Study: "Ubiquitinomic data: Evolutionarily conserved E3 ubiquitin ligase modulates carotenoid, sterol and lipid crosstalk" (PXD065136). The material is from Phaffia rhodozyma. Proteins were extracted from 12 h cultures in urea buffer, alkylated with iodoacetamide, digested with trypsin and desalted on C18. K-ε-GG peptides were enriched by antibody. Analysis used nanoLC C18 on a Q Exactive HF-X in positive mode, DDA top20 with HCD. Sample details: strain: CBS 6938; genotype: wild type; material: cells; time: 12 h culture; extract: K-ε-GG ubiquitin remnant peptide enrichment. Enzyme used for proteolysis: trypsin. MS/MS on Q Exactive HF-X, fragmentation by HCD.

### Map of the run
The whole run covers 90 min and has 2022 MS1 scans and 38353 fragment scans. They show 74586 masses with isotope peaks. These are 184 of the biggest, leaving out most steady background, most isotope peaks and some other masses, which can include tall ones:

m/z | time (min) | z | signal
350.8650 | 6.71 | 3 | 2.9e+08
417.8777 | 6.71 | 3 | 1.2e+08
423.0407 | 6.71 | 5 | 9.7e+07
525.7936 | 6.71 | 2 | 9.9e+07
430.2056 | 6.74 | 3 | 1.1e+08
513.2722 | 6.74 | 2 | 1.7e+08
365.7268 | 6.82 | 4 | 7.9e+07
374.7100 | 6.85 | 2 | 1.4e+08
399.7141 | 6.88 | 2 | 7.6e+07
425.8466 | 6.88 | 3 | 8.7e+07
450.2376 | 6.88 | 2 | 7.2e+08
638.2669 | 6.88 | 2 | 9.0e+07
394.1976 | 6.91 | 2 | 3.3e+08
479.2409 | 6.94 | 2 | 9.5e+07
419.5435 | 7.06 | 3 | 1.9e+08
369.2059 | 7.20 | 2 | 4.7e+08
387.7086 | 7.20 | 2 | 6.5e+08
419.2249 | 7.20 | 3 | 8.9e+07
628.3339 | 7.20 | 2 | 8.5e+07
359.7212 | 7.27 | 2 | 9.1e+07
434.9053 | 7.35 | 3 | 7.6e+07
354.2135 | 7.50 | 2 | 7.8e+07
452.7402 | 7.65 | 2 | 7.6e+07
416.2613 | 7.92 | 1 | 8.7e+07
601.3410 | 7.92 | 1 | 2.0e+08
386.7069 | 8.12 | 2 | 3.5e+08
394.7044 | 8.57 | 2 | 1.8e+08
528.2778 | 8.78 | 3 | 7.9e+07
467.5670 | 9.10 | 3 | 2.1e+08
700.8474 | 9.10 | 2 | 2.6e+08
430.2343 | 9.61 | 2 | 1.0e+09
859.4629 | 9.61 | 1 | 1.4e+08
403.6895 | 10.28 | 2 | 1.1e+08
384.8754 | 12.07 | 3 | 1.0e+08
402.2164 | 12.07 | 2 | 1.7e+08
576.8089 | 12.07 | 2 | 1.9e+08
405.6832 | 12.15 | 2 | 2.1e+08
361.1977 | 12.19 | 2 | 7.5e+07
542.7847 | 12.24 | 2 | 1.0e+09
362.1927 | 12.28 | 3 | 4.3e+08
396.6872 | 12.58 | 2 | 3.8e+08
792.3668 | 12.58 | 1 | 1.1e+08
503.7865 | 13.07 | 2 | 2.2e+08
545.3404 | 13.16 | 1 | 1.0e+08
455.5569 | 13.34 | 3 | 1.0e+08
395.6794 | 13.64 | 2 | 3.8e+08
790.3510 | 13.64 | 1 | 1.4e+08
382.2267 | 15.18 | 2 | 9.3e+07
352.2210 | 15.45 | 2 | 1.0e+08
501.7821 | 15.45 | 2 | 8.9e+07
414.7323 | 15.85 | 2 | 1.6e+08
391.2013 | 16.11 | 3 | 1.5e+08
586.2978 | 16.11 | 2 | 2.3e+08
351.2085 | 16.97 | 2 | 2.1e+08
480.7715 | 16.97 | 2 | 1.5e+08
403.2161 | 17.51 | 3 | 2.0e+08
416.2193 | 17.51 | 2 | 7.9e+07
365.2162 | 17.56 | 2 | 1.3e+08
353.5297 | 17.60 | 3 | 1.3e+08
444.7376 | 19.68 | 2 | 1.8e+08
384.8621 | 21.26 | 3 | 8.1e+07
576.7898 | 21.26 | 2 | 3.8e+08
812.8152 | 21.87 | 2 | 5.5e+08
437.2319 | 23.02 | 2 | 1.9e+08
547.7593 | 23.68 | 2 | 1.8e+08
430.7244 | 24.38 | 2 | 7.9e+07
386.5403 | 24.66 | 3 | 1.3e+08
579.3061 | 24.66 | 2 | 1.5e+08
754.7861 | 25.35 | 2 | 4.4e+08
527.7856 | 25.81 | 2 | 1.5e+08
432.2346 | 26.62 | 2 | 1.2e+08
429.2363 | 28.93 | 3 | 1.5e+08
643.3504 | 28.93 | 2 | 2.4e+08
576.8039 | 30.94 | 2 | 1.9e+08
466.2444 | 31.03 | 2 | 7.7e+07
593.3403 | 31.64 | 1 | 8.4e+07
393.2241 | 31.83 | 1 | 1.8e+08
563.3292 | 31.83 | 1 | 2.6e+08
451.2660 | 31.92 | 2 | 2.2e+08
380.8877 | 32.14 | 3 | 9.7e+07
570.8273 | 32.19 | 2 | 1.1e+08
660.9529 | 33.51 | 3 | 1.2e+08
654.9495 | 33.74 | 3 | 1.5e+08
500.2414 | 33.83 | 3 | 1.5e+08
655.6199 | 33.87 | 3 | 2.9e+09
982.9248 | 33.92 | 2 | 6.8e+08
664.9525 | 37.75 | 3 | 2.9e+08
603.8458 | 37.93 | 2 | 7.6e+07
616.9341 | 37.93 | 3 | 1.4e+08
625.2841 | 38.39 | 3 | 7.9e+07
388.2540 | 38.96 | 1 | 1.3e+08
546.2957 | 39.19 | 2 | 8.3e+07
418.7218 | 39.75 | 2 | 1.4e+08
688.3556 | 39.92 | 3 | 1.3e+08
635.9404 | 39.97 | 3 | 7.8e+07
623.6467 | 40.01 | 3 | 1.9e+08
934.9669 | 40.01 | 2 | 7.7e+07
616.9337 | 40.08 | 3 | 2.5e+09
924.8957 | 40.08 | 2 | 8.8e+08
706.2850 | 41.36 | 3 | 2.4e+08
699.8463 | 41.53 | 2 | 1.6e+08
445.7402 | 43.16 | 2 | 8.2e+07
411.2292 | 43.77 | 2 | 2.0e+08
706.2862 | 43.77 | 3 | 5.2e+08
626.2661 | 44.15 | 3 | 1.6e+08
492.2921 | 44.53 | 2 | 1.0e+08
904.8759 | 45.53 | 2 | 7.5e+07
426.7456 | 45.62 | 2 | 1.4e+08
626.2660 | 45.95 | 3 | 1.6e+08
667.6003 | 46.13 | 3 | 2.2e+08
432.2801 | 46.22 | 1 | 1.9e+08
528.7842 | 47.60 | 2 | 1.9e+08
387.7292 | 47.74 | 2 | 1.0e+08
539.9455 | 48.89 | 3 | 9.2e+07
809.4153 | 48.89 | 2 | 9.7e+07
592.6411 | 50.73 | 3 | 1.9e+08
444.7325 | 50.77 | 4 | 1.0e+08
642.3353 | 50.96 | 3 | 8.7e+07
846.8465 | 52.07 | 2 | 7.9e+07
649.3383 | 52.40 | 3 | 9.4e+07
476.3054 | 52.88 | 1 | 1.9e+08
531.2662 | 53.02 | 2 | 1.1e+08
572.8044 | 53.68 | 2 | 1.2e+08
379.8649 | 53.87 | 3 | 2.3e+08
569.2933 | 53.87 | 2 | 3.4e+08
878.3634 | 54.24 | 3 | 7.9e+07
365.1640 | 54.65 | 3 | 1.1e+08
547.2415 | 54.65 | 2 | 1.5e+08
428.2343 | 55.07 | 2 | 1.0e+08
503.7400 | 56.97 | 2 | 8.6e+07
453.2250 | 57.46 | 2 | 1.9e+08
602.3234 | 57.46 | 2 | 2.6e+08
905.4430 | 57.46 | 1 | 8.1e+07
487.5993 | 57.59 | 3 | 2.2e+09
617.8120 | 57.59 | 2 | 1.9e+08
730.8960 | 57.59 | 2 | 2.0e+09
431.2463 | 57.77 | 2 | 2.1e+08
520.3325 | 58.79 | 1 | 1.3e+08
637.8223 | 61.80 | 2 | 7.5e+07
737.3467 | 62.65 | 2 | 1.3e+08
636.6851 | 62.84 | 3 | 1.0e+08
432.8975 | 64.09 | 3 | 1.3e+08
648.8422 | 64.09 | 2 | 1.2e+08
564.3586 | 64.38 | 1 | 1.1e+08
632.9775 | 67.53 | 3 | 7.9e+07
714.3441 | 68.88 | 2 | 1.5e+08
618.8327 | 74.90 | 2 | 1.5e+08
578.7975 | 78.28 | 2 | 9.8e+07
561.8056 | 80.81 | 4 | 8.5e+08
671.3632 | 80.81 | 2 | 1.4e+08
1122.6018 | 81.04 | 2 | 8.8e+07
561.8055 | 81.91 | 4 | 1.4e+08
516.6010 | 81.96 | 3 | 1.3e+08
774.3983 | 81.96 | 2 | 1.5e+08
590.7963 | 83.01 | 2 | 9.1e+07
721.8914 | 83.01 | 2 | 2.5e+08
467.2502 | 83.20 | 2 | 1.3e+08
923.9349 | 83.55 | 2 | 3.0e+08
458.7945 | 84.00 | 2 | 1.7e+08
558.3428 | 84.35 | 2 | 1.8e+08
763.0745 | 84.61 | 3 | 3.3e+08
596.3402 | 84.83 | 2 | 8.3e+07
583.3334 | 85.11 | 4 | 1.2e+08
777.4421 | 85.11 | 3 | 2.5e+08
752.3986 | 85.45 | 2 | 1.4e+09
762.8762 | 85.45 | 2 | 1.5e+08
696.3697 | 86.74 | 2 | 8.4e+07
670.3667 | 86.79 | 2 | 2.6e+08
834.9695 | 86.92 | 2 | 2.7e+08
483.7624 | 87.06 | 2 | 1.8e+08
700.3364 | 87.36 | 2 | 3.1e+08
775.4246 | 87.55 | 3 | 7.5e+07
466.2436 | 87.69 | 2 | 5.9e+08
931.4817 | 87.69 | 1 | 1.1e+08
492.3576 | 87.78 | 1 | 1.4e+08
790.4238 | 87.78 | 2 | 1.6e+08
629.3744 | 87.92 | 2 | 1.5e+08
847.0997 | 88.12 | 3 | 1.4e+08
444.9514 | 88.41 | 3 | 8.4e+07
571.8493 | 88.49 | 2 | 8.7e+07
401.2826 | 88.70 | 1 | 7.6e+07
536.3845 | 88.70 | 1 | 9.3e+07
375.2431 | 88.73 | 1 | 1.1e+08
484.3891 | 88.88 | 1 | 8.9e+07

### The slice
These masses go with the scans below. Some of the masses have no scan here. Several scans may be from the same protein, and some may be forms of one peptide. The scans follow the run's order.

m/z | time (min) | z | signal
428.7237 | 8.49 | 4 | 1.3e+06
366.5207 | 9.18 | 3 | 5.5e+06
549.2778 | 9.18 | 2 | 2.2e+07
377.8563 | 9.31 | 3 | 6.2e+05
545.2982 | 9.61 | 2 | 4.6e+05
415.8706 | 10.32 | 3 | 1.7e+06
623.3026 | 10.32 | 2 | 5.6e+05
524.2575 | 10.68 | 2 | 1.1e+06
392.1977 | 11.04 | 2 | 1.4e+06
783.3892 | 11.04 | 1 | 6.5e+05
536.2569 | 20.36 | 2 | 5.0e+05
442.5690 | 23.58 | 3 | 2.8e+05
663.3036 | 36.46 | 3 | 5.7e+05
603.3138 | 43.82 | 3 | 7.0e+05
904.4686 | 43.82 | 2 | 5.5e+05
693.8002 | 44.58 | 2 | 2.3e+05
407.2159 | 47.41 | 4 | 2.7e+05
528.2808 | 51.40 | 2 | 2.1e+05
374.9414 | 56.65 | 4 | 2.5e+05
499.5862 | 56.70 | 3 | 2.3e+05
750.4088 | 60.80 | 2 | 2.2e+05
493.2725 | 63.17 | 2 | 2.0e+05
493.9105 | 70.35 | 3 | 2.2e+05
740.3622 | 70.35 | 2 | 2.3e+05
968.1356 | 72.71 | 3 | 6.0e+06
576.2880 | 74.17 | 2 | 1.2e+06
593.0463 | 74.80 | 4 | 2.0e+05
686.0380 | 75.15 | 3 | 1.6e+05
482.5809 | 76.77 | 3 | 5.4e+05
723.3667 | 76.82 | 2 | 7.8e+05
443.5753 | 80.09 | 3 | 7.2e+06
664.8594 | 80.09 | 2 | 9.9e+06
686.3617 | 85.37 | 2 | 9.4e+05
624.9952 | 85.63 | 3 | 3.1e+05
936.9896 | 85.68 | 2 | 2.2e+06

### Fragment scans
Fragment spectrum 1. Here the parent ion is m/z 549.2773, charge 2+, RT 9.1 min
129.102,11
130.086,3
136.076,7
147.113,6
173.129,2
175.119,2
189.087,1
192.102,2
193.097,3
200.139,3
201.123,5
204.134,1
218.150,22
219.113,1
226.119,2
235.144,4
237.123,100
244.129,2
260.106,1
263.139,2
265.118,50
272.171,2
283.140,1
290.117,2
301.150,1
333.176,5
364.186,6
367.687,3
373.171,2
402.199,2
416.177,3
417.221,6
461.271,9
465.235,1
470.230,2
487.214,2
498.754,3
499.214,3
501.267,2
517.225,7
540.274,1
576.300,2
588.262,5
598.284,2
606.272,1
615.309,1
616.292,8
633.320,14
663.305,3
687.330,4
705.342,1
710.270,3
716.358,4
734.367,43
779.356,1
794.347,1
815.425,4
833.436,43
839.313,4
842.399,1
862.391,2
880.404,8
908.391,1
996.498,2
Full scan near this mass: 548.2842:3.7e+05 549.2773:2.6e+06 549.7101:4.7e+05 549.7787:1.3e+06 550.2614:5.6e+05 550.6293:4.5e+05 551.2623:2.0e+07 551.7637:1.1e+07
Putative peptide: TYVTGDKDAK - very high
Protein: Predicted hydrolase related to dienelactone hydrolase (A0A0F7SFI6, Phaffia rhodozyma)
Matched peaks: 129.102 (y1-H2O+), 130.086 (y1-NH3+), 136.076 (imm(Y)), 147.113 (y1+), 200.139 (y2-H2O+), 201.123 (y2-NH3+), 218.150 (y2+), 235.144 (int YV-CO), 237.123 (a2+), 244.129 (int DK), 263.139 (int YV), 265.118 (b2+), 301.150 (int GDK), 333.176 (y3+), 364.186 (b3+), 367.687 (y7++), 373.171 (int VTGD), 402.199 (int TGDK), 416.177 (int GDKD), 417.221 (y8++), 461.271 (y4+), 465.235 (b4+), 498.754 (y9++), 540.274 (precursor-H2O++), 576.300 (y5+), 615.309 (y6-H2O+), 616.292 (y6-NH3+), 633.320 (y6+), 716.358 (y7-H2O+), 734.367 (y7+), 815.425 (y8-H2O+), 833.436 (y8+), 862.391 (b8-H2O+), 880.404 (b8+), 996.498 (y9+)

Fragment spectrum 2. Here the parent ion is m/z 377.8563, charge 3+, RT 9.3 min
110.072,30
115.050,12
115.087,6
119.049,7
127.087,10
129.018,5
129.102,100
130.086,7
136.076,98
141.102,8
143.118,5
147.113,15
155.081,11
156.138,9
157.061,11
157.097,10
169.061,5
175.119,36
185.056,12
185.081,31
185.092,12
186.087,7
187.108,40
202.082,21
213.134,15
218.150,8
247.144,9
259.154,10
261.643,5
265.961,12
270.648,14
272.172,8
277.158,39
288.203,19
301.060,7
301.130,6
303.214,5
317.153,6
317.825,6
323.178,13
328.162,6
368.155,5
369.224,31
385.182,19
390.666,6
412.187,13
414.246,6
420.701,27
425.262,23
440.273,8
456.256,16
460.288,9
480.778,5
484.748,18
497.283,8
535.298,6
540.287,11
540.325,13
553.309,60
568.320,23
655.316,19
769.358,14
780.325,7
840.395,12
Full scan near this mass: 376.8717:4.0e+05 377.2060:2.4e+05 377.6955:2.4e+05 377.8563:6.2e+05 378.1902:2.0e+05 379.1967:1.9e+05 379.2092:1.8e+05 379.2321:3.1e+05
Putative peptide: YKANDDHIR - very high
Protein: Zuotin and related molecular chaperones (DnaJ superfamily), contains DNA-binding domains (A0A0F7SL72, Phaffia rhodozyma)
Matched peaks: 110.072 (imm(H)), 136.076 (imm(Y)), 175.119 (y1+), 213.134 (y3++), 261.643 (y4-H2O++), 270.648 (y4++), 288.203 (y2+), 328.162 (y5++), 385.182 (y6++), 412.187 (y7-NH3++), 420.701 (y7++), 425.262 (y3+), 484.748 (y8++), 540.287 (y4+), 655.316 (y5+), 769.358 (y6+), 840.395 (y7+)

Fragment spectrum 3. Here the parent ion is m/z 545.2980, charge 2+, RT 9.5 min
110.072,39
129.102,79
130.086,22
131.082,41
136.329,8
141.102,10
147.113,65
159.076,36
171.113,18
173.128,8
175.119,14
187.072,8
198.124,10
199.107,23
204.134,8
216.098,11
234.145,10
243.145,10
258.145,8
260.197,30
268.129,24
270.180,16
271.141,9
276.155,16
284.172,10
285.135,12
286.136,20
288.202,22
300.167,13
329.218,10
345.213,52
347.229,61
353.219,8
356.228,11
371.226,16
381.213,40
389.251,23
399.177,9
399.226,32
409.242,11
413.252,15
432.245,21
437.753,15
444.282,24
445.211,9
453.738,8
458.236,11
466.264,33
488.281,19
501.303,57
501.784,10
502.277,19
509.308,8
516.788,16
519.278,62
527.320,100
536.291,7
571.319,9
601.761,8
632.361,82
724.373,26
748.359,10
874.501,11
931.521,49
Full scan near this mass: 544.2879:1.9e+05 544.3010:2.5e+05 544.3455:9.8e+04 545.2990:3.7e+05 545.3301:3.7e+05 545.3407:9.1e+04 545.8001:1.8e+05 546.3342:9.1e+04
Putative peptide: SAGK[+114.0429]LSSPTK - very high
Protein: Zuotin and related molecular chaperones (DnaJ superfamily), contains DNA-binding domains (A0A0F7SL72, Phaffia rhodozyma)
Matched peaks: 129.102 (y1-H2O+), 130.086 (y1-NH3+), 131.082 (a2+), 147.113 (y1+), 159.076 (b2+), 216.098 (b3+), 345.213 (y3+), 413.252 (int GK[+114.0429]L), 432.245 (y4+), 437.753 (y7++), 458.236 (b4+), 466.264 (y8++), 501.784 (y9++), 519.278 (y5+), 536.291 (precursor-H2O++), 571.319 (b5+), 632.361 (y6+), 874.501 (y7+), 931.521 (y8+)

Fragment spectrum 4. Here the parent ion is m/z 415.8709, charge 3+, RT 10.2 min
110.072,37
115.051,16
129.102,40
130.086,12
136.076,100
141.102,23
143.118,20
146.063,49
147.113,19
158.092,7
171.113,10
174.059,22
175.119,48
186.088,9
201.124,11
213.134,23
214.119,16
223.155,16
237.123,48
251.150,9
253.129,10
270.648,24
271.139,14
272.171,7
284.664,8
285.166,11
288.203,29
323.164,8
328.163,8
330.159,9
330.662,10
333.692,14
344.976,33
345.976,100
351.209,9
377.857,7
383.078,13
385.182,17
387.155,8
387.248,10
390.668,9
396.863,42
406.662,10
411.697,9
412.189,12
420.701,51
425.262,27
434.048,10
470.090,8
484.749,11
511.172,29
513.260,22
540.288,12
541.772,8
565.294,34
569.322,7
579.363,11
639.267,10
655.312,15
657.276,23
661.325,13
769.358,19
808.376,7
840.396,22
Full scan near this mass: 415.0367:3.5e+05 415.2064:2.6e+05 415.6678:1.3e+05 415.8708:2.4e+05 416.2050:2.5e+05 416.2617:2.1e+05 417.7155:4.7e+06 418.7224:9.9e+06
Against scan 2, the neutral mass is about 114.04 Da heavier. The peaks in common include that scan's y4+, y4++, y5+, y5++, y6+, y6++, y7+ and y7++. Shifted by that mass, divided by the ion's charge: scan 2's y8++ to 541.772.
Putative peptide: YK[+114.0429]ANDDHIR - very high
Protein: Zuotin and related molecular chaperones (DnaJ superfamily), contains DNA-binding domains (A0A0F7SL72, Phaffia rhodozyma)
Matched peaks: 110.072 (imm(H)), 136.076 (imm(Y)), 158.092 (y1-NH3+), 175.119 (y1+), 213.134 (y3++), 270.648 (y4++), 288.203 (y2+), 328.163 (y5++), 385.182 (y6++), 411.697 (y7-H2O++), 412.189 (y7-NH3++), 420.701 (y7++), 425.262 (y3+), 540.288 (y4+), 541.772 (y8++), 655.312 (y5+), 769.358 (y6+), 840.396 (y7+)

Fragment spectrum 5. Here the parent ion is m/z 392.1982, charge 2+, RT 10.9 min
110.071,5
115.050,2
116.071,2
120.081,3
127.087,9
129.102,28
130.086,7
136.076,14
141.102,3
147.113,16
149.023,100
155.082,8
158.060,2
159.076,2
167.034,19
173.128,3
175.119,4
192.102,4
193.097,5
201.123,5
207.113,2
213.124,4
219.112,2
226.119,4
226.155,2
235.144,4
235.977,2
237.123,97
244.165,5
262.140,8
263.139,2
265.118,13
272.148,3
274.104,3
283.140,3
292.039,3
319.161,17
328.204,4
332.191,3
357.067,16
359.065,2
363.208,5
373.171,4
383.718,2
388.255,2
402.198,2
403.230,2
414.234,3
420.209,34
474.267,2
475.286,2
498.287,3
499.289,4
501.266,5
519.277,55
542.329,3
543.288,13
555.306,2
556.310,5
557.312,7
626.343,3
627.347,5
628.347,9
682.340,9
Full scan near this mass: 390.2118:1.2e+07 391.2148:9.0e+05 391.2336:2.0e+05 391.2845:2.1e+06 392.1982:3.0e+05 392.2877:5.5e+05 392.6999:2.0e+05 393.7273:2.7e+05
Compared with scan 1, the neutral mass is about 314.16 Da lighter. Recurring here: that scan's b2+ and y1+. Moved by the same mass: scan 1's y5+ to 262.140 (y2+ here), y6+ to 319.161 (y3+ here), y7+ to 420.209 (y4+ here), y8+ to 519.277 (y5+ here), y9+ to 682.340 (y6+ here).
Putative peptide: TYVTGDK - very high
Protein: Predicted hydrolase related to dienelactone hydrolase (A0A0F7SFI6, Phaffia rhodozyma)
Matched peaks: 129.102 (y1-H2O+), 130.086 (y1-NH3+), 136.076 (imm(Y)), 147.113 (y1+), 159.076 (int TG), 173.128 (int VT-CO), 201.123 (int VT), 235.144 (int YV-CO), 237.123 (a2+), 262.140 (y2+), 263.139 (int YV), 265.118 (b2+), 274.104 (int TGD), 319.161 (y3+), 373.171 (int VTGD), 402.198 (y4-H2O+), 420.209 (y4+), 501.266 (y5-H2O+), 519.277 (y5+), 682.340 (y6+)

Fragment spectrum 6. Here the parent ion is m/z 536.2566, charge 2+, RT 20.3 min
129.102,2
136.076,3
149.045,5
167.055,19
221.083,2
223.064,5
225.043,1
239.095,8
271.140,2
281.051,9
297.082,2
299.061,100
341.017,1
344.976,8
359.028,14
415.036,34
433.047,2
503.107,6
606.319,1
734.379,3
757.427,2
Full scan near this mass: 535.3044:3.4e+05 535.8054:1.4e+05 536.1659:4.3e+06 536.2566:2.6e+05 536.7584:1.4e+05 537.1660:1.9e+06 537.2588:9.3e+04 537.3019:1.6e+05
Putative peptide: SSYGASSVASR - low
Protein: Transcriptional activator FOSB/c-Fos and related bZIP transcription factors (A0A0F7SM73, Phaffia rhodozyma), if the peptide is right
Matched peaks: 136.076 (imm(Y)), 606.319 (y6+), 734.379 (y8+)

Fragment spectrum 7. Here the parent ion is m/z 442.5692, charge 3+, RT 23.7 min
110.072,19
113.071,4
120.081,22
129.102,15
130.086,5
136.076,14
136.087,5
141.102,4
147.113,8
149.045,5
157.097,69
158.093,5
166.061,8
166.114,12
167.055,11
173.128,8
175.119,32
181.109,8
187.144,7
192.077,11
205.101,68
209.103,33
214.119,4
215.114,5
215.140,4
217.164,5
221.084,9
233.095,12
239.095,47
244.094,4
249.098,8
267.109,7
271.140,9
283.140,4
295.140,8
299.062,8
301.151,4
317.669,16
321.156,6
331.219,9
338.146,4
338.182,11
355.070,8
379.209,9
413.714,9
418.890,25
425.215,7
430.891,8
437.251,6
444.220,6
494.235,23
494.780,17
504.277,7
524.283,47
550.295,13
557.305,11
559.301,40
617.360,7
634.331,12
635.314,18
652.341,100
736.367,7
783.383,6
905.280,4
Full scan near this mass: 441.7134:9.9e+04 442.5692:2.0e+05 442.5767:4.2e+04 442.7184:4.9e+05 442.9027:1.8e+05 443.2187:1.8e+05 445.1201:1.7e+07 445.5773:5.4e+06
Putative peptide: AHETLTNLDRR - high
Protein: Zuotin and related molecular chaperones (DnaJ superfamily), contains DNA-binding domains (A0A0F7SL72, Phaffia rhodozyma)
Matched peaks: 110.072 (imm(H)), 158.093 (y1-NH3+), 166.114 (y2++), 175.119 (y1+), 181.109 (a2+), 209.103 (b2+), 215.114 (y3-NH3++), 331.219 (y2+), 338.146 (b3+), 418.890 (y10+++), 494.780 (y8++), 550.295 (y9-H2O++), 559.301 (y9++), 635.314 (b6-H2O+)

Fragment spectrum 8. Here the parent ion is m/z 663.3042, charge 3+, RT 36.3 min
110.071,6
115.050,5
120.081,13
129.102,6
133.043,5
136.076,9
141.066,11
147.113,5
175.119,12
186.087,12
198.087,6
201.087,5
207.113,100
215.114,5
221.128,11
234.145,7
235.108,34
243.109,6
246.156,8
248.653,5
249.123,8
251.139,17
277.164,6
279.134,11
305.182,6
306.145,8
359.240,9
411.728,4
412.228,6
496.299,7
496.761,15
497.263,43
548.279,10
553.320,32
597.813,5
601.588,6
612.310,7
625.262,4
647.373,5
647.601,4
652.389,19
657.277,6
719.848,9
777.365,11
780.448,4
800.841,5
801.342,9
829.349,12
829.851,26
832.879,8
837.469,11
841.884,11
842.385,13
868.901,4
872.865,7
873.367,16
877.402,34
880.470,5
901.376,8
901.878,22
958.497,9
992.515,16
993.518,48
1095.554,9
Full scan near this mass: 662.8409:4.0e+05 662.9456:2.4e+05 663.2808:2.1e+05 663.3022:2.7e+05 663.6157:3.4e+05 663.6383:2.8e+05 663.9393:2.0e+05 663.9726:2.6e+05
Putative peptide: SFAEDDEVHSSHAASLASK - very high
Protein: Zuotin and related molecular chaperones (DnaJ superfamily), contains DNA-binding domains (A0A0F7SL72, Phaffia rhodozyma)
Matched peaks: 110.071 (imm(H)), 120.081 (imm(F)), 129.102 (y1-H2O+), 147.113 (y1+), 207.113 (a2+), 234.145 (y2+), 235.108 (b2+), 305.182 (y3+), 306.145 (b3+), 548.279 (y11++), 597.813 (y12++), 647.373 (y7+), 719.848 (y14++), 777.365 (y15++), 832.879 (y16-H2O++), 841.884 (y16++), 842.385 (y16++ isotope), 877.402 (y17++), 958.497 (y10+), 1095.554 (y11+)

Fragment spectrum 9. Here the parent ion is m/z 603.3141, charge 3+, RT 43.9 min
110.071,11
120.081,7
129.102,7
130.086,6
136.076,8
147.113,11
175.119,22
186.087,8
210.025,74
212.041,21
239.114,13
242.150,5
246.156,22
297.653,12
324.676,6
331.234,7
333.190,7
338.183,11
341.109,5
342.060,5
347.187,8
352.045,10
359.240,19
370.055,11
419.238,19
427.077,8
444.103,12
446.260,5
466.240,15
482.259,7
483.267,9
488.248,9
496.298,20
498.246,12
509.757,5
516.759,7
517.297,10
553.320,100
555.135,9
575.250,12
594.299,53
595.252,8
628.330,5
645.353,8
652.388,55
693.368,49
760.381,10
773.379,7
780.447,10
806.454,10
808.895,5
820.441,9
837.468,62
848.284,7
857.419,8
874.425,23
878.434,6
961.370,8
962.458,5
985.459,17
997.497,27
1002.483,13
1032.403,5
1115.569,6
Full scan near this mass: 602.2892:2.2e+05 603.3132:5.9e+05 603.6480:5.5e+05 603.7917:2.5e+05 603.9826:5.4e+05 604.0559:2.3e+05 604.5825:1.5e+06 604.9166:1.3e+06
Putative peptide: THVQQVIQNDQADAIK - very high
Protein: Transcriptional activator FOSB/c-Fos and related bZIP transcription factors (A0A0F7SM73, Phaffia rhodozyma)
Matched peaks: 110.071 (imm(H)), 129.102 (y1-H2O+), 130.086 (y1-NH3+), 147.113 (y1+), 239.114 (b2+), 297.653 (b5++), 331.234 (y3+), 338.183 (b3+), 347.187 (b6++), 446.260 (y4+), 466.240 (b4+), 517.297 (y5+), 594.299 (b5+), 628.330 (y6-NH3+), 645.353 (y6+), 693.368 (b6+), 760.381 (y7+), 806.454 (b7+), 874.425 (y8+), 985.459 (y9-NH3+), 1002.483 (y9+), 1115.569 (y10+)

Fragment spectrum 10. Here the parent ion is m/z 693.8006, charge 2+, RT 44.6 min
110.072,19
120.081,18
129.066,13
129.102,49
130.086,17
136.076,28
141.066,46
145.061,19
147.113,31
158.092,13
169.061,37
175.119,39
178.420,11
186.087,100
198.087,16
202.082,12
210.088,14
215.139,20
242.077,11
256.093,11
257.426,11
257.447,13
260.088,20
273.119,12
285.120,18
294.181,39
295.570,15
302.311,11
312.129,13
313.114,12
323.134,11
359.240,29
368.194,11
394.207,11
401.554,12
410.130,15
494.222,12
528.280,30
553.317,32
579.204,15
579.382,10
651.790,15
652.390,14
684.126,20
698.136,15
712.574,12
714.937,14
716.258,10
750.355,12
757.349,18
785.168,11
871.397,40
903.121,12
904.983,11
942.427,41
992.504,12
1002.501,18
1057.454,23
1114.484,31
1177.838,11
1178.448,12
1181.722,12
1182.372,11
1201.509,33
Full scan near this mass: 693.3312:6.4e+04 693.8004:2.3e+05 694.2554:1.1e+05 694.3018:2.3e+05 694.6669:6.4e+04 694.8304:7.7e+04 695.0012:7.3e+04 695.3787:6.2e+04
Putative peptide: ANSGDANNDSFFK - very high
Protein: Zuotin and related molecular chaperones (DnaJ superfamily), contains DNA-binding domains (A0A0F7SL72, Phaffia rhodozyma)
Matched peaks: 120.081 (imm(F)), 129.102 (y1-H2O+), 130.086 (y1-NH3+), 145.061 (int SG), 147.113 (y1+), 158.092 (a2+), 169.061 (b2-NH3+), 186.087 (b2+), 202.082 (int NS), 242.077 (int SGD-H2O), 256.093 (b3-NH3+), 260.088 (int SGD), 273.119 (b3+), 294.181 (y2+), 312.129 (b4-H2O+), 313.114 (b4-NH3+), 528.280 (y4+), 757.349 (y6+), 871.397 (y7+), 942.427 (y8+), 1057.454 (y9+), 1114.484 (y10+), 1201.509 (y11+)

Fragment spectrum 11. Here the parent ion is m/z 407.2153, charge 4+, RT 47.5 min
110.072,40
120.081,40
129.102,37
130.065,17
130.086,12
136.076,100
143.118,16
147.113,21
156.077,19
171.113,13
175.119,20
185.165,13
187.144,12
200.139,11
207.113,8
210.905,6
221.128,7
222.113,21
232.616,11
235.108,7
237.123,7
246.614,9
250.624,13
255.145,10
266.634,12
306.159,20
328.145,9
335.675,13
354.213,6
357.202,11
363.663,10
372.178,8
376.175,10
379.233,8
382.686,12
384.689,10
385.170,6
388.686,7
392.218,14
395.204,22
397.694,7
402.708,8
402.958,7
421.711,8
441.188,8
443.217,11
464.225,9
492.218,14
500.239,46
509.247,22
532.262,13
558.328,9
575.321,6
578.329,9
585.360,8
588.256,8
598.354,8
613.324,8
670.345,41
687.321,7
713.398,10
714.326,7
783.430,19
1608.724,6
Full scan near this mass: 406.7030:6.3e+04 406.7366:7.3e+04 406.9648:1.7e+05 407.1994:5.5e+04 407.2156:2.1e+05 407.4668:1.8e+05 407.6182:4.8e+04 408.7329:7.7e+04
Putative peptide: KQDHYAVLGLGHMR at M+1 - very high
Protein: Zuotin and related molecular chaperones (DnaJ superfamily), contains DNA-binding domains (A0A0F7SL72, Phaffia rhodozyma)
Matched peaks: 110.072 (imm(H)), 120.081 (b2-H2O++), 136.076 (imm(Y)), 143.118 (int AV-CO), 171.113 (int AV), 175.119 (y1+), 207.113 (int YA-CO), 222.113 (y3++), 235.108 (int YA), 246.614 (b4-NH3++), 250.624 (y4++), 306.159 (y2+), 328.145 (b5-NH3++), 335.675 (y6++), 363.663 (b6-NH3++), 372.178 (b6++), 392.218 (y7++), 402.708 (precursor-NH3++++), 402.958 (precursor-NH3++++ isotope), 421.711 (b7++), 443.217 (y3+), 492.218 (b4-NH3+), 500.239 (y4+), 509.247 (b4+), 613.324 (y5+), 670.345 (y6+), 783.430 (y7+)

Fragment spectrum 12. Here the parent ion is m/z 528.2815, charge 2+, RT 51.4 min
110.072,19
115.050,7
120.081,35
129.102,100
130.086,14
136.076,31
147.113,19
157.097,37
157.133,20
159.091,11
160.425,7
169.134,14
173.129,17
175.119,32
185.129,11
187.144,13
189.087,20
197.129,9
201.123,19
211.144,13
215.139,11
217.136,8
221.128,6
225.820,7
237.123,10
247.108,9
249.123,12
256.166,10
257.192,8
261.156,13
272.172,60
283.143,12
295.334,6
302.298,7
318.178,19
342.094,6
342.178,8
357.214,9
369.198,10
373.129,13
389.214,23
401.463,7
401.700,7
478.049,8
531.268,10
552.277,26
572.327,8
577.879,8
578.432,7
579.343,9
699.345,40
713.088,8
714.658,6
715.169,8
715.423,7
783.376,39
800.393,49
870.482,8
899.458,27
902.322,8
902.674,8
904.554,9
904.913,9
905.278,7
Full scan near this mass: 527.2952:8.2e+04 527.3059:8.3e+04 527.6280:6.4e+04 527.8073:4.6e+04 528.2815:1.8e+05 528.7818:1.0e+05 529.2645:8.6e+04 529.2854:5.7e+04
Putative peptide: GVVTFYAGNK - very high
Protein: Methylenetetrahydrofolate reductase (A0A0F7SIA3, Phaffia rhodozyma)
Matched peaks: 120.081 (imm(F)), 129.102 (a2+), 130.086 (y1-NH3+), 136.076 (imm(Y)), 147.113 (y1+), 157.097 (b2+), 173.129 (int VT-CO), 201.123 (int VT), 221.128 (int TF-CO), 249.123 (int TF), 256.166 (b3+), 261.156 (y2+), 318.178 (y3+), 357.214 (b4+), 389.214 (y4+), 552.277 (y5+), 699.345 (y6+), 800.393 (y7+), 899.458 (y8+)

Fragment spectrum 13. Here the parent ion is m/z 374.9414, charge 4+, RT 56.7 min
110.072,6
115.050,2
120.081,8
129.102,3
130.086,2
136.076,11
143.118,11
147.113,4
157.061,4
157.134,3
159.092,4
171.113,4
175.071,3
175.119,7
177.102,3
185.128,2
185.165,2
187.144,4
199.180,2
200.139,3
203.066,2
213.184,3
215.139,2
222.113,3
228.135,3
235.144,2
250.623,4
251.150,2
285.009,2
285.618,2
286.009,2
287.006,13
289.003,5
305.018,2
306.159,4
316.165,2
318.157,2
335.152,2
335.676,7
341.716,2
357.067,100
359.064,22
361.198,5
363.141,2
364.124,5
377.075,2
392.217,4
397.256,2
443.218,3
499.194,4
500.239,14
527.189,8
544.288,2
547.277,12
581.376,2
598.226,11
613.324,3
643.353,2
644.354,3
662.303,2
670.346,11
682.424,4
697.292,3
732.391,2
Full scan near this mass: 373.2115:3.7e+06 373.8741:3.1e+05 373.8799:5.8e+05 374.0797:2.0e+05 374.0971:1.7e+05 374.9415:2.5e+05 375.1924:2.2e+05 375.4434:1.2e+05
Putative peptide: QDHYAVLGLGHMR - very high
Protein: Zuotin and related molecular chaperones (DnaJ superfamily), contains DNA-binding domains (A0A0F7SL72, Phaffia rhodozyma)
Matched peaks: 110.072 (imm(H)), 136.076 (imm(Y)), 175.119 (y1+), 222.113 (y3++), 228.135 (int GLG), 250.623 (y4++), 306.159 (y2+), 335.676 (y6++), 363.141 (b3-H2O+), 364.124 (b3-NH3+), 392.217 (y7++), 443.218 (y3+), 500.239 (y4+), 527.189 (b4-NH3+), 598.226 (b5-NH3+), 613.324 (y5+), 670.346 (y6+), 697.292 (b6-NH3+)

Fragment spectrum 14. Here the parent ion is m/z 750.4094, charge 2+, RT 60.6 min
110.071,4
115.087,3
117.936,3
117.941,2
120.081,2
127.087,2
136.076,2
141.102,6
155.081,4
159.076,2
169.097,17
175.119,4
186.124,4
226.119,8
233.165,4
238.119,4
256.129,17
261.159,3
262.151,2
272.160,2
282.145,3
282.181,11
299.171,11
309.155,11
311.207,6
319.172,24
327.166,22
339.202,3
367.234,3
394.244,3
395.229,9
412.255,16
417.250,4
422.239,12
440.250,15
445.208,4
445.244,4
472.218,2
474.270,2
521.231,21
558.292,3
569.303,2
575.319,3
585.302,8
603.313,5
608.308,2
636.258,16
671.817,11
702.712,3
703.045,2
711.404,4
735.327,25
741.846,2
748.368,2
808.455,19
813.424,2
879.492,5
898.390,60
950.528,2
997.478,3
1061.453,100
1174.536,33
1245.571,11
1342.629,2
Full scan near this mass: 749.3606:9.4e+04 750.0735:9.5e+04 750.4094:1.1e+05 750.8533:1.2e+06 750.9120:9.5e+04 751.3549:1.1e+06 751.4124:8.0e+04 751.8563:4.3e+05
Putative peptide: LFSTTAAPPPQIEK - high
Protein: Predicted hydrolase related to dienelactone hydrolase (A0A0F7SFI6, Phaffia rhodozyma)
Matched peaks: 120.081 (imm(F)), 233.165 (a2+), 261.159 (b2+), 440.250 (y8++), 603.313 (b6-H2O+), 711.404 (y6+), 808.455 (y7+), 879.492 (y8+), 950.528 (y9+)
Probable second peptide in the scan: TGPALYYVDSDGSR, 2+, precursor 750.85. Ions: 159.076 (b2+), 175.119 (y1+), 256.129 (b3+), 262.151 (y2+), 319.172 (y3+), 327.166 (b4+), 521.231 (y5+), 636.258 (y6+), 735.327 (y7+), 898.390 (y8+), 1061.453 (y9+), 1174.536 (y10+), 1245.571 (y11+), 1342.629 (y12+)

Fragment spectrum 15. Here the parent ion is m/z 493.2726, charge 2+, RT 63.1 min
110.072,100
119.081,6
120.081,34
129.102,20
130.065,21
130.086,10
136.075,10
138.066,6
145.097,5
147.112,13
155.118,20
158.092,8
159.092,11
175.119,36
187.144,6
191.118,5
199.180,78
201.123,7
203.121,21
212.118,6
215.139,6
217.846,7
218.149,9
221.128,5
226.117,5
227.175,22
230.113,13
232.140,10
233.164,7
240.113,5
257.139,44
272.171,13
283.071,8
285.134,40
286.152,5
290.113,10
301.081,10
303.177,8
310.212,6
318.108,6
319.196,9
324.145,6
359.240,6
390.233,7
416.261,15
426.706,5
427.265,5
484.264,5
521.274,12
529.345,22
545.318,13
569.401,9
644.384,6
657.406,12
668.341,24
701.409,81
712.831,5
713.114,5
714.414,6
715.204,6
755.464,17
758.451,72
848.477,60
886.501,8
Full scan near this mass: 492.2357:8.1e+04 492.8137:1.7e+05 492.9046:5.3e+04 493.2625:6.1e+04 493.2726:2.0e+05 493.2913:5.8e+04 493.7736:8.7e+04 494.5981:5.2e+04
Putative peptide: HFGVWLAR - very high
Protein: Uncharacterized conserved protein (A0A0F7SM91, Phaffia rhodozyma)
Matched peaks: 110.072 (imm(H)), 120.081 (imm(F)), 158.092 (y1-NH3+), 159.092 (imm(W)), 175.119 (y1+), 257.139 (a2+), 285.134 (b2+), 286.152 (int VW), 324.145 (b3-H2O+), 359.240 (y3+), 484.264 (precursor-H2O++), 545.318 (y4+), 644.384 (y5+), 701.409 (y6+), 848.477 (y7+)

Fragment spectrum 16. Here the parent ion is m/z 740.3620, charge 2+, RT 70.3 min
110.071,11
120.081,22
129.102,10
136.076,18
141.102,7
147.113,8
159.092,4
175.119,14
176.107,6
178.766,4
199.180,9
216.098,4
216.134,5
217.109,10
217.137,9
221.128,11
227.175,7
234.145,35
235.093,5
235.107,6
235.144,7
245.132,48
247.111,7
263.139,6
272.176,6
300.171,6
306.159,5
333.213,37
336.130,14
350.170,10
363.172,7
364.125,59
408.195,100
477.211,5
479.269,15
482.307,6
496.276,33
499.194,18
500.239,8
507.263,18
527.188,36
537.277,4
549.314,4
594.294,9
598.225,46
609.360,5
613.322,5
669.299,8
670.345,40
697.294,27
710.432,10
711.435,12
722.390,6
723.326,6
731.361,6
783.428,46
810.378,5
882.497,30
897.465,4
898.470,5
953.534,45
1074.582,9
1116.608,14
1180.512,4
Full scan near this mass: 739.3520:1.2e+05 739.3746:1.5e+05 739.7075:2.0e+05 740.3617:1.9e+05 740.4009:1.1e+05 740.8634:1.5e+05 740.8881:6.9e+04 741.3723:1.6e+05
Compared with scan 13, this peptide measures about 17.03 Da lighter. Shared peaks include that scan's y1+, y2+, y4+, y5+ and y6+.
Putative peptide: [-17.0265]-QDHYAVLGLGHMR - very high
Protein: Zuotin and related molecular chaperones (DnaJ superfamily), contains DNA-binding domains (A0A0F7SL72, Phaffia rhodozyma)
Matched peaks: 110.071 (imm(H)), 136.076 (imm(Y)), 175.119 (y1+), 235.107 (int YA), 306.159 (y2+), 336.130 (a3+), 364.125 (b3+), 499.194 (a4+), 500.239 (y4+), 527.188 (b4+), 598.225 (b5+), 613.322 (y5+), 669.299 (a6+), 670.345 (y6+), 697.294 (b6+), 731.361 (precursor-H2O++), 783.428 (y7+), 810.378 (b7+), 882.497 (y8+), 953.534 (y9+), 1116.608 (y10+)

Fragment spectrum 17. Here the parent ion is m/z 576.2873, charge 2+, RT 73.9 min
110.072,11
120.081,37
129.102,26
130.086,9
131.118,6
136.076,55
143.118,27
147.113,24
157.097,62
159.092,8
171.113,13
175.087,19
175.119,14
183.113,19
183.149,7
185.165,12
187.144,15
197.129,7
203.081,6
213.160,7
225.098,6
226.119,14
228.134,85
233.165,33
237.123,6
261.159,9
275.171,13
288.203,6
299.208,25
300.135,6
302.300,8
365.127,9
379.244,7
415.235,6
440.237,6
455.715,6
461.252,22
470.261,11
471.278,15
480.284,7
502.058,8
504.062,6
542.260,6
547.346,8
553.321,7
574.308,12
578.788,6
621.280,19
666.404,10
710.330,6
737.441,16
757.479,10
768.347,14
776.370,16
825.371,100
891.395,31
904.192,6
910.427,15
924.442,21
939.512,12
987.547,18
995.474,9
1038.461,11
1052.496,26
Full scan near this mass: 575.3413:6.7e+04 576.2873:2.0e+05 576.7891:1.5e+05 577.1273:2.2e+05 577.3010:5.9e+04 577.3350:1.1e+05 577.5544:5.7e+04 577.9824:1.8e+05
Putative peptide: VGAVGFC[+57.0215]WGAK - very high
Protein: Predicted hydrolase related to dienelactone hydrolase (A0A0F7SFI6, Phaffia rhodozyma)
Matched peaks: 120.081 (imm(F)), 129.102 (a2+), 130.086 (y1-NH3+), 143.118 (int AV-CO), 147.113 (y1+), 157.097 (b2+), 159.092 (imm(W)), 171.113 (int AV), 228.134 (b3+), 275.171 (y3+), 365.127 (int GFC[+57.0215]), 461.252 (y4+), 621.280 (y5+), 768.347 (y6+), 825.371 (y7+), 924.442 (y8+), 995.474 (y9+), 1052.496 (y10+)

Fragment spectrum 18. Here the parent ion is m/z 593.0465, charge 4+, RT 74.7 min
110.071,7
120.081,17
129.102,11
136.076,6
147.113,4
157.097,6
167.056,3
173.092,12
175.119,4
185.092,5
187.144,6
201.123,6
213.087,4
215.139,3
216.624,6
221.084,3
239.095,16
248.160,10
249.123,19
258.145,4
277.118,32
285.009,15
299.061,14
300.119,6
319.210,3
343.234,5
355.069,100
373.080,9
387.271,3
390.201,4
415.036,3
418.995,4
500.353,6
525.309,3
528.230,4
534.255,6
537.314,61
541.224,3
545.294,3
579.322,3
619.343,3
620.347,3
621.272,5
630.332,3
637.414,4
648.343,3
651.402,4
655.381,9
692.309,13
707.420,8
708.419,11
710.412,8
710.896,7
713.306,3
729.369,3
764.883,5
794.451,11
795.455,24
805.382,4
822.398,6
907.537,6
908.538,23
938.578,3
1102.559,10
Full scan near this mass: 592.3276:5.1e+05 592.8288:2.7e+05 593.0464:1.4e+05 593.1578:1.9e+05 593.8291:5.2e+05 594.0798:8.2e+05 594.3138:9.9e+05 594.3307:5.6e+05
Putative peptide: SPDLDAK[+114.0429]AAFHPSLLAEEDTK - very high
Protein: Predicted hydrolase related to dienelactone hydrolase (A0A0F7SFI6, Phaffia rhodozyma)
Matched peaks: 110.071 (imm(H)), 120.081 (imm(F)), 129.102 (y1-H2O+), 147.113 (y1+), 157.097 (a2+), 173.092 (y3-H2O++), 185.092 (b2+), 248.160 (y2+), 300.119 (b3+), 528.230 (b5+), 621.272 (y5+), 692.309 (y6+), 729.369 (y13++), 764.883 (y14++), 1102.559 (y10+)

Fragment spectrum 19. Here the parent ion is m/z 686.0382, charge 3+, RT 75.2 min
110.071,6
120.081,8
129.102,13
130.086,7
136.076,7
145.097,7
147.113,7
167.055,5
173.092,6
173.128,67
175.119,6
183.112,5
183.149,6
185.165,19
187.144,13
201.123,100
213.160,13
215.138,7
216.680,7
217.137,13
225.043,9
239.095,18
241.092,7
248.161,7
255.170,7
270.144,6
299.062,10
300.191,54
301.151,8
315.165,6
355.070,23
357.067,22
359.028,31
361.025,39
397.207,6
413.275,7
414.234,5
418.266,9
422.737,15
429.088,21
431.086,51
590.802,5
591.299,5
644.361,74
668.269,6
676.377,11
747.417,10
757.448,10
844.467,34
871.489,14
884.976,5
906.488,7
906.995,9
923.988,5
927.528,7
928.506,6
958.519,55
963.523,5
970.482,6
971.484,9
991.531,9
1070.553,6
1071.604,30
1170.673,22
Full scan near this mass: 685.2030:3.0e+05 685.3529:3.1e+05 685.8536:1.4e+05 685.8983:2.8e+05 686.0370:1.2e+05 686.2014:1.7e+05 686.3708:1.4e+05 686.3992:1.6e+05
Putative peptide: LSSPTK[+114.0429]HSIFPAGPSFIR - high
Protein: Zuotin and related molecular chaperones (DnaJ superfamily), contains DNA-binding domains (A0A0F7SL72, Phaffia rhodozyma)
Matched peaks: 110.071 (imm(H)), 120.081 (imm(F)), 173.128 (a2+), 175.119 (y1+), 183.112 (b2-H2O+), 201.123 (b2+), 270.144 (b3-H2O+), 422.737 (y8++), 676.377 (y6+), 747.417 (y7+), 844.467 (y8+), 884.976 (y15++), 991.531 (y9+)
Probable second peptide in the scan: TVVISNIPEGLTK, 2+, precursor 685.90. Ions: 147.113 (y1+), 248.161 (y2+), 300.191 (b3+), 413.275 (b4+), 418.266 (y4+), 644.361 (y6+), 757.448 (y7+), 871.489 (y8+), 958.519 (y9+), 1071.604 (y10+), 1170.673 (y11+)

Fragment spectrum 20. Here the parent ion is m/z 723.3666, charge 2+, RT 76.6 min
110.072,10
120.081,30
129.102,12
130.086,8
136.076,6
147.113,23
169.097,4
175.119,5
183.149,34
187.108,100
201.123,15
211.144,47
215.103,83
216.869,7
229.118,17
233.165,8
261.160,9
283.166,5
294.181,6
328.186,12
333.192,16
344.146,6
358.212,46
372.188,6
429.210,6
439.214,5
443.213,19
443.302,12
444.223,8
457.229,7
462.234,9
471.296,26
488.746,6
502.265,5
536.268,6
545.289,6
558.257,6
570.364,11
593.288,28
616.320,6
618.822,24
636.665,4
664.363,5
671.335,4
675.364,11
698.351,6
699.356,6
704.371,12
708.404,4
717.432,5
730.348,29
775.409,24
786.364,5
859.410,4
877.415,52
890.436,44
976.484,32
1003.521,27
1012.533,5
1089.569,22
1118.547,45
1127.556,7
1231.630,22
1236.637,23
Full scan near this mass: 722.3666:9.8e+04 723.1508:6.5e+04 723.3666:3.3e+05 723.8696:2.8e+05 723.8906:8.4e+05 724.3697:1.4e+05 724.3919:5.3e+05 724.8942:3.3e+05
Putative peptide: DVLDLDAK[+114.0429]EWK - very high
Protein: Zuotin and related molecular chaperones (DnaJ superfamily), contains DNA-binding domains (A0A0F7SL72, Phaffia rhodozyma)
Matched peaks: 129.102 (y1-H2O+), 130.086 (y1-NH3+), 147.113 (y1+), 187.108 (a2+), 201.123 (int LD-CO), 215.103 (b2+), 229.118 (int LD), 328.186 (b3+), 333.192 (y2+), 344.146 (int DLD), 372.188 (int K[+114.0429]E), 429.210 (int DAK[+114.0429]), 443.213 (b4+), 444.223 (y3-H2O+), 457.229 (int LDLD), 462.234 (y3+), 502.265 (y7++), 616.320 (y9++), 704.371 (y4+), 775.409 (y5+), 890.436 (y6+), 1003.521 (y7+), 1118.547 (y8+), 1231.630 (y9+)

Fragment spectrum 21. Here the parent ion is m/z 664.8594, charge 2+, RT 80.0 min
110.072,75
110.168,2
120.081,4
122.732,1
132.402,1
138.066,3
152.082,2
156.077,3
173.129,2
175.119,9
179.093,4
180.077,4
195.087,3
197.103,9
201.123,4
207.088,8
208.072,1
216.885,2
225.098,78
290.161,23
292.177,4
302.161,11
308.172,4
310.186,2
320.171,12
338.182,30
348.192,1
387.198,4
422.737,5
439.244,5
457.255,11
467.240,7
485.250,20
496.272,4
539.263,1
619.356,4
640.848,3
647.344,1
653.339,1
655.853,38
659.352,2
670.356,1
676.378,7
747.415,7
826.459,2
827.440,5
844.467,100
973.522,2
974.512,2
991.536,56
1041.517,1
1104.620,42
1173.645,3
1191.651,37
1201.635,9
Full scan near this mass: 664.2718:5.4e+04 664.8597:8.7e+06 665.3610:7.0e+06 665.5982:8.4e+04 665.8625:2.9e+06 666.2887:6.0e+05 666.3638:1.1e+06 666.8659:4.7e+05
Compared with scan 19, the neutral mass is about 727.39 Da lighter. The peaks in common include that scan's y1+, y6+, y7+, y8+, y8++ and y9+.
Putative peptide: HSIFPAGPSFIR - very high
Protein: Zuotin and related molecular chaperones (DnaJ superfamily), contains DNA-binding domains (A0A0F7SL72, Phaffia rhodozyma)
Matched peaks: 110.072 (imm(H)), 120.081 (imm(F)), 173.129 (int SI-CO), 175.119 (y1+), 197.103 (a2+), 201.123 (int SI), 207.088 (b2-H2O+), 225.098 (b2+), 310.186 (a3+), 320.171 (b3-H2O+), 338.182 (b3+), 348.192 (int SIF), 422.737 (y8++), 457.255 (a4+), 467.240 (b4-H2O+), 485.250 (b4+), 496.272 (y9++), 619.356 (y5+), 653.339 (b6+), 655.853 (precursor-H2O++), 659.352 (y6-NH3+), 676.378 (y6+), 747.415 (y7+), 826.459 (y8-H2O+), 827.440 (y8-NH3+), 844.467 (y8+), 973.522 (y9-H2O+), 974.512 (y9-NH3+), 991.536 (y9+), 1041.517 (b10+), 1104.620 (y10+), 1173.645 (y11-H2O+), 1191.651 (y11+)

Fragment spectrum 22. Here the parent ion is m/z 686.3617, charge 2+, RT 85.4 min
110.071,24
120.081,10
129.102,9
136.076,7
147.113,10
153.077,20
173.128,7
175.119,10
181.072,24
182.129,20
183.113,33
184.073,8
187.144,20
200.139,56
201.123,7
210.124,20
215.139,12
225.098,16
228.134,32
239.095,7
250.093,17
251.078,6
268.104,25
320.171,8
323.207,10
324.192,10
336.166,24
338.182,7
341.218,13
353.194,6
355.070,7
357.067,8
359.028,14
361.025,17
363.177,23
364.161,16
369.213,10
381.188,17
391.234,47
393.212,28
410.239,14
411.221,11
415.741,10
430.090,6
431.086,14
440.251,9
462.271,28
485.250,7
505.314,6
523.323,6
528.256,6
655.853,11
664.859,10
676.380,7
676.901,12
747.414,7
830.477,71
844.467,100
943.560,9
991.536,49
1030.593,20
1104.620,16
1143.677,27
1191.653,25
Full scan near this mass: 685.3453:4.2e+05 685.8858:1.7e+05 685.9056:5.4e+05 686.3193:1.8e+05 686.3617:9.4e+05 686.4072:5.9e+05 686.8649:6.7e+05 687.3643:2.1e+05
Relative to scan 21, the neutral mass is about 43.00 Da heavier. Recurring here: that scan's y1+, y6+, y7+, y8+, y9+, y10+ and y11+. Shifted by that mass: scan 21's b2+ to 268.104, b3+ to 381.188, b4+ to 528.256.
Putative peptide: [+43.0058]-HSIFPAGPSFIR - high
Protein: Zuotin and related molecular chaperones (DnaJ superfamily), contains DNA-binding domains (A0A0F7SL72, Phaffia rhodozyma)
Matched peaks: 110.071 (imm(H)), 120.081 (imm(F)), 153.077 (a1+), 175.119 (y1+), 181.072 (b1+), 250.093 (b2-H2O+), 268.104 (b2+), 353.194 (a3+), 363.177 (b3-H2O+), 381.188 (b3+), 528.256 (b4+), 676.380 (y6+), 747.414 (y7+), 844.467 (y8+), 991.536 (y9+), 1104.620 (y10+), 1191.653 (y11+)

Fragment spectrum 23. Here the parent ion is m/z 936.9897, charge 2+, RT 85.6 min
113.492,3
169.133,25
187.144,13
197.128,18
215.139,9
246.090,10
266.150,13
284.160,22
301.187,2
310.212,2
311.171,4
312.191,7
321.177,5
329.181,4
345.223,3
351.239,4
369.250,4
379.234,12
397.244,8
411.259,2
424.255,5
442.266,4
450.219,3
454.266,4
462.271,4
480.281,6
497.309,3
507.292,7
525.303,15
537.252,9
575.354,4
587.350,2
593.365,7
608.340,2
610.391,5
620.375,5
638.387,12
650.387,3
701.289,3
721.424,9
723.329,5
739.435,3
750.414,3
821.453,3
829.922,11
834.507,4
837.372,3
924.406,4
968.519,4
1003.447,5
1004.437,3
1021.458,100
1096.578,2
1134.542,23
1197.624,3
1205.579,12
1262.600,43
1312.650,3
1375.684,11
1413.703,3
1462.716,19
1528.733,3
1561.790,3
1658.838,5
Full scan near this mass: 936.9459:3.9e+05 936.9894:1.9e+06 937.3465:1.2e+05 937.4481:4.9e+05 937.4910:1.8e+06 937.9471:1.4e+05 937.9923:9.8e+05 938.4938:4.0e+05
Putative peptide: TLPVSLGALPSNWSESSK - very high
Protein: Zuotin and related molecular chaperones (DnaJ superfamily), contains DNA-binding domains (A0A0F7SL72, Phaffia rhodozyma)
Matched peaks: 187.144 (a2+), 197.128 (b2-H2O+), 215.139 (b2+), 266.150 (int PVS-H2O), 284.160 (int PVS), 310.212 (int LPV), 312.191 (b3+), 321.177 (y3+), 329.181 (int SLGA), 397.244 (int LPVS), 411.259 (b4+), 450.219 (y4+), 454.266 (int PVSLG), 480.281 (b5-H2O+), 525.303 (int PVSLGA), 537.252 (y5+), 593.365 (b6-H2O+), 650.387 (b7-H2O+), 701.289 (int PSNWSE), 721.424 (b8-H2O+), 723.329 (y6+), 739.435 (b8+), 829.922 (y16++), 834.507 (b9-H2O+), 837.372 (y7+), 924.406 (y8+), 1003.447 (y9-H2O+), 1004.437 (y9-NH3+), 1021.458 (y9+), 1134.542 (y10+), 1205.579 (y11+), 1262.600 (y12+), 1375.684 (y13+), 1462.716 (y14+), 1561.790 (y15+), 1658.838 (y16+)

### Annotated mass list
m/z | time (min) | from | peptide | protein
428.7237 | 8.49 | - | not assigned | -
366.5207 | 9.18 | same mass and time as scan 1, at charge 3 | TYVTGDKDAK | Predicted hydrolase related to dienelactone hydrolase (A0A0F7SFI6)
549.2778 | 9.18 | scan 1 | TYVTGDKDAK | Predicted hydrolase related to dienelactone hydrolase (A0A0F7SFI6)
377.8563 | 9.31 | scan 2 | YKANDDHIR | Zuotin and related molecular chaperones (DnaJ superfamily), contains DNA-binding domains (A0A0F7SL72)
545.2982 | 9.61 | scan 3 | SAGK[+114.0429]LSSPTK | Zuotin and related molecular chaperones (DnaJ superfamily), contains DNA-binding domains (A0A0F7SL72)
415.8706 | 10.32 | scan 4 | YK[+114.0429]ANDDHIR | Zuotin and related molecular chaperones (DnaJ superfamily), contains DNA-binding domains (A0A0F7SL72)
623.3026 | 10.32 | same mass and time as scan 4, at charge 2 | YK[+114.0429]ANDDHIR | Zuotin and related molecular chaperones (DnaJ superfamily), contains DNA-binding domains (A0A0F7SL72)
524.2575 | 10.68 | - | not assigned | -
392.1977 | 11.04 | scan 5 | TYVTGDK | Predicted hydrolase related to dienelactone hydrolase (A0A0F7SFI6)
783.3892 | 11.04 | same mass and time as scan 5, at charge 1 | TYVTGDK | Predicted hydrolase related to dienelactone hydrolase (A0A0F7SFI6)
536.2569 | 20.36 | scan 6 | SSYGASSVASR (uncertain) | Transcriptional activator FOSB/c-Fos and related bZIP transcription factors (A0A0F7SM73), if the peptide is right
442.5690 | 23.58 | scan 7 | AHETLTNLDRR | Zuotin and related molecular chaperones (DnaJ superfamily), contains DNA-binding domains (A0A0F7SL72)
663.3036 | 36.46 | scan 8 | SFAEDDEVHSSHAASLASK | Zuotin and related molecular chaperones (DnaJ superfamily), contains DNA-binding domains (A0A0F7SL72)
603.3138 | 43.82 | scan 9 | THVQQVIQNDQADAIK | Transcriptional activator FOSB/c-Fos and related bZIP transcription factors (A0A0F7SM73)
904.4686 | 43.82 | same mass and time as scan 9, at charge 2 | THVQQVIQNDQADAIK | Transcriptional activator FOSB/c-Fos and related bZIP transcription factors (A0A0F7SM73)
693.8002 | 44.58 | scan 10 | ANSGDANNDSFFK | Zuotin and related molecular chaperones (DnaJ superfamily), contains DNA-binding domains (A0A0F7SL72)
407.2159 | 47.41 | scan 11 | KQDHYAVLGLGHMR at M+1 | Zuotin and related molecular chaperones (DnaJ superfamily), contains DNA-binding domains (A0A0F7SL72)
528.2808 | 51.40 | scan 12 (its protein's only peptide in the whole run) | GVVTFYAGNK | Methylenetetrahydrofolate reductase (A0A0F7SIA3) (rests on one peptide)
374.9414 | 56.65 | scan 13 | QDHYAVLGLGHMR | Zuotin and related molecular chaperones (DnaJ superfamily), contains DNA-binding domains (A0A0F7SL72)
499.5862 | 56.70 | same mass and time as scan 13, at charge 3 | QDHYAVLGLGHMR | Zuotin and related molecular chaperones (DnaJ superfamily), contains DNA-binding domains (A0A0F7SL72)
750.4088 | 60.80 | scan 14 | LFSTTAAPPPQIEK | Predicted hydrolase related to dienelactone hydrolase (A0A0F7SFI6)
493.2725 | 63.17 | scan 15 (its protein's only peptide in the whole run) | HFGVWLAR | Uncharacterized conserved protein (A0A0F7SM91) (rests on one peptide)
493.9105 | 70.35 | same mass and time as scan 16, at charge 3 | [-17.0265]-QDHYAVLGLGHMR | Zuotin and related molecular chaperones (DnaJ superfamily), contains DNA-binding domains (A0A0F7SL72)
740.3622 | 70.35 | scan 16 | [-17.0265]-QDHYAVLGLGHMR | Zuotin and related molecular chaperones (DnaJ superfamily), contains DNA-binding domains (A0A0F7SL72)
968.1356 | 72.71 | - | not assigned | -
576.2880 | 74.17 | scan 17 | VGAVGFC[+57.0215]WGAK | Predicted hydrolase related to dienelactone hydrolase (A0A0F7SFI6)
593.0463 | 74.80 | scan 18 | SPDLDAK[+114.0429]AAFHPSLLAEEDTK | Predicted hydrolase related to dienelactone hydrolase (A0A0F7SFI6)
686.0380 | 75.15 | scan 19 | LSSPTK[+114.0429]HSIFPAGPSFIR | Zuotin and related molecular chaperones (DnaJ superfamily), contains DNA-binding domains (A0A0F7SL72)
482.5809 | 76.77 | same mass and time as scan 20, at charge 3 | DVLDLDAK[+114.0429]EWK | Zuotin and related molecular chaperones (DnaJ superfamily), contains DNA-binding domains (A0A0F7SL72)
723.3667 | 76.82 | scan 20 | DVLDLDAK[+114.0429]EWK | Zuotin and related molecular chaperones (DnaJ superfamily), contains DNA-binding domains (A0A0F7SL72)
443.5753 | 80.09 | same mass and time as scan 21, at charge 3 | HSIFPAGPSFIR | Zuotin and related molecular chaperones (DnaJ superfamily), contains DNA-binding domains (A0A0F7SL72)
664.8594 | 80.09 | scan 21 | HSIFPAGPSFIR | Zuotin and related molecular chaperones (DnaJ superfamily), contains DNA-binding domains (A0A0F7SL72)
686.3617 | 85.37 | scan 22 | [+43.0058]-HSIFPAGPSFIR | Zuotin and related molecular chaperones (DnaJ superfamily), contains DNA-binding domains (A0A0F7SL72)
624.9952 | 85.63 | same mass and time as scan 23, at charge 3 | TLPVSLGALPSNWSESSK | Zuotin and related molecular chaperones (DnaJ superfamily), contains DNA-binding domains (A0A0F7SL72)
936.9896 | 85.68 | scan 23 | TLPVSLGALPSNWSESSK | Zuotin and related molecular chaperones (DnaJ superfamily), contains DNA-binding domains (A0A0F7SL72)

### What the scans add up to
- Scans 1, 5, 14, 17 and 18: 5 peptides of Predicted hydrolase related to dienelactone hydrolase (A0A0F7SFI6, Phaffia rhodozyma). These scans cover residues 35-44, 106-119, 135-145 and 150-170 of its 248 residues.
- Scans 2, 3, 4, 7, 8, 10, 11, 13, 16, 19, 20, 21, 22 and 23: 11 peptides of Zuotin and related molecular chaperones (DnaJ superfamily), contains DNA-binding domains (A0A0F7SL72, Phaffia rhodozyma). These scans cover residues 6-45, 55-73, 94-127, 143-155 and 160-170 of its 474 residues.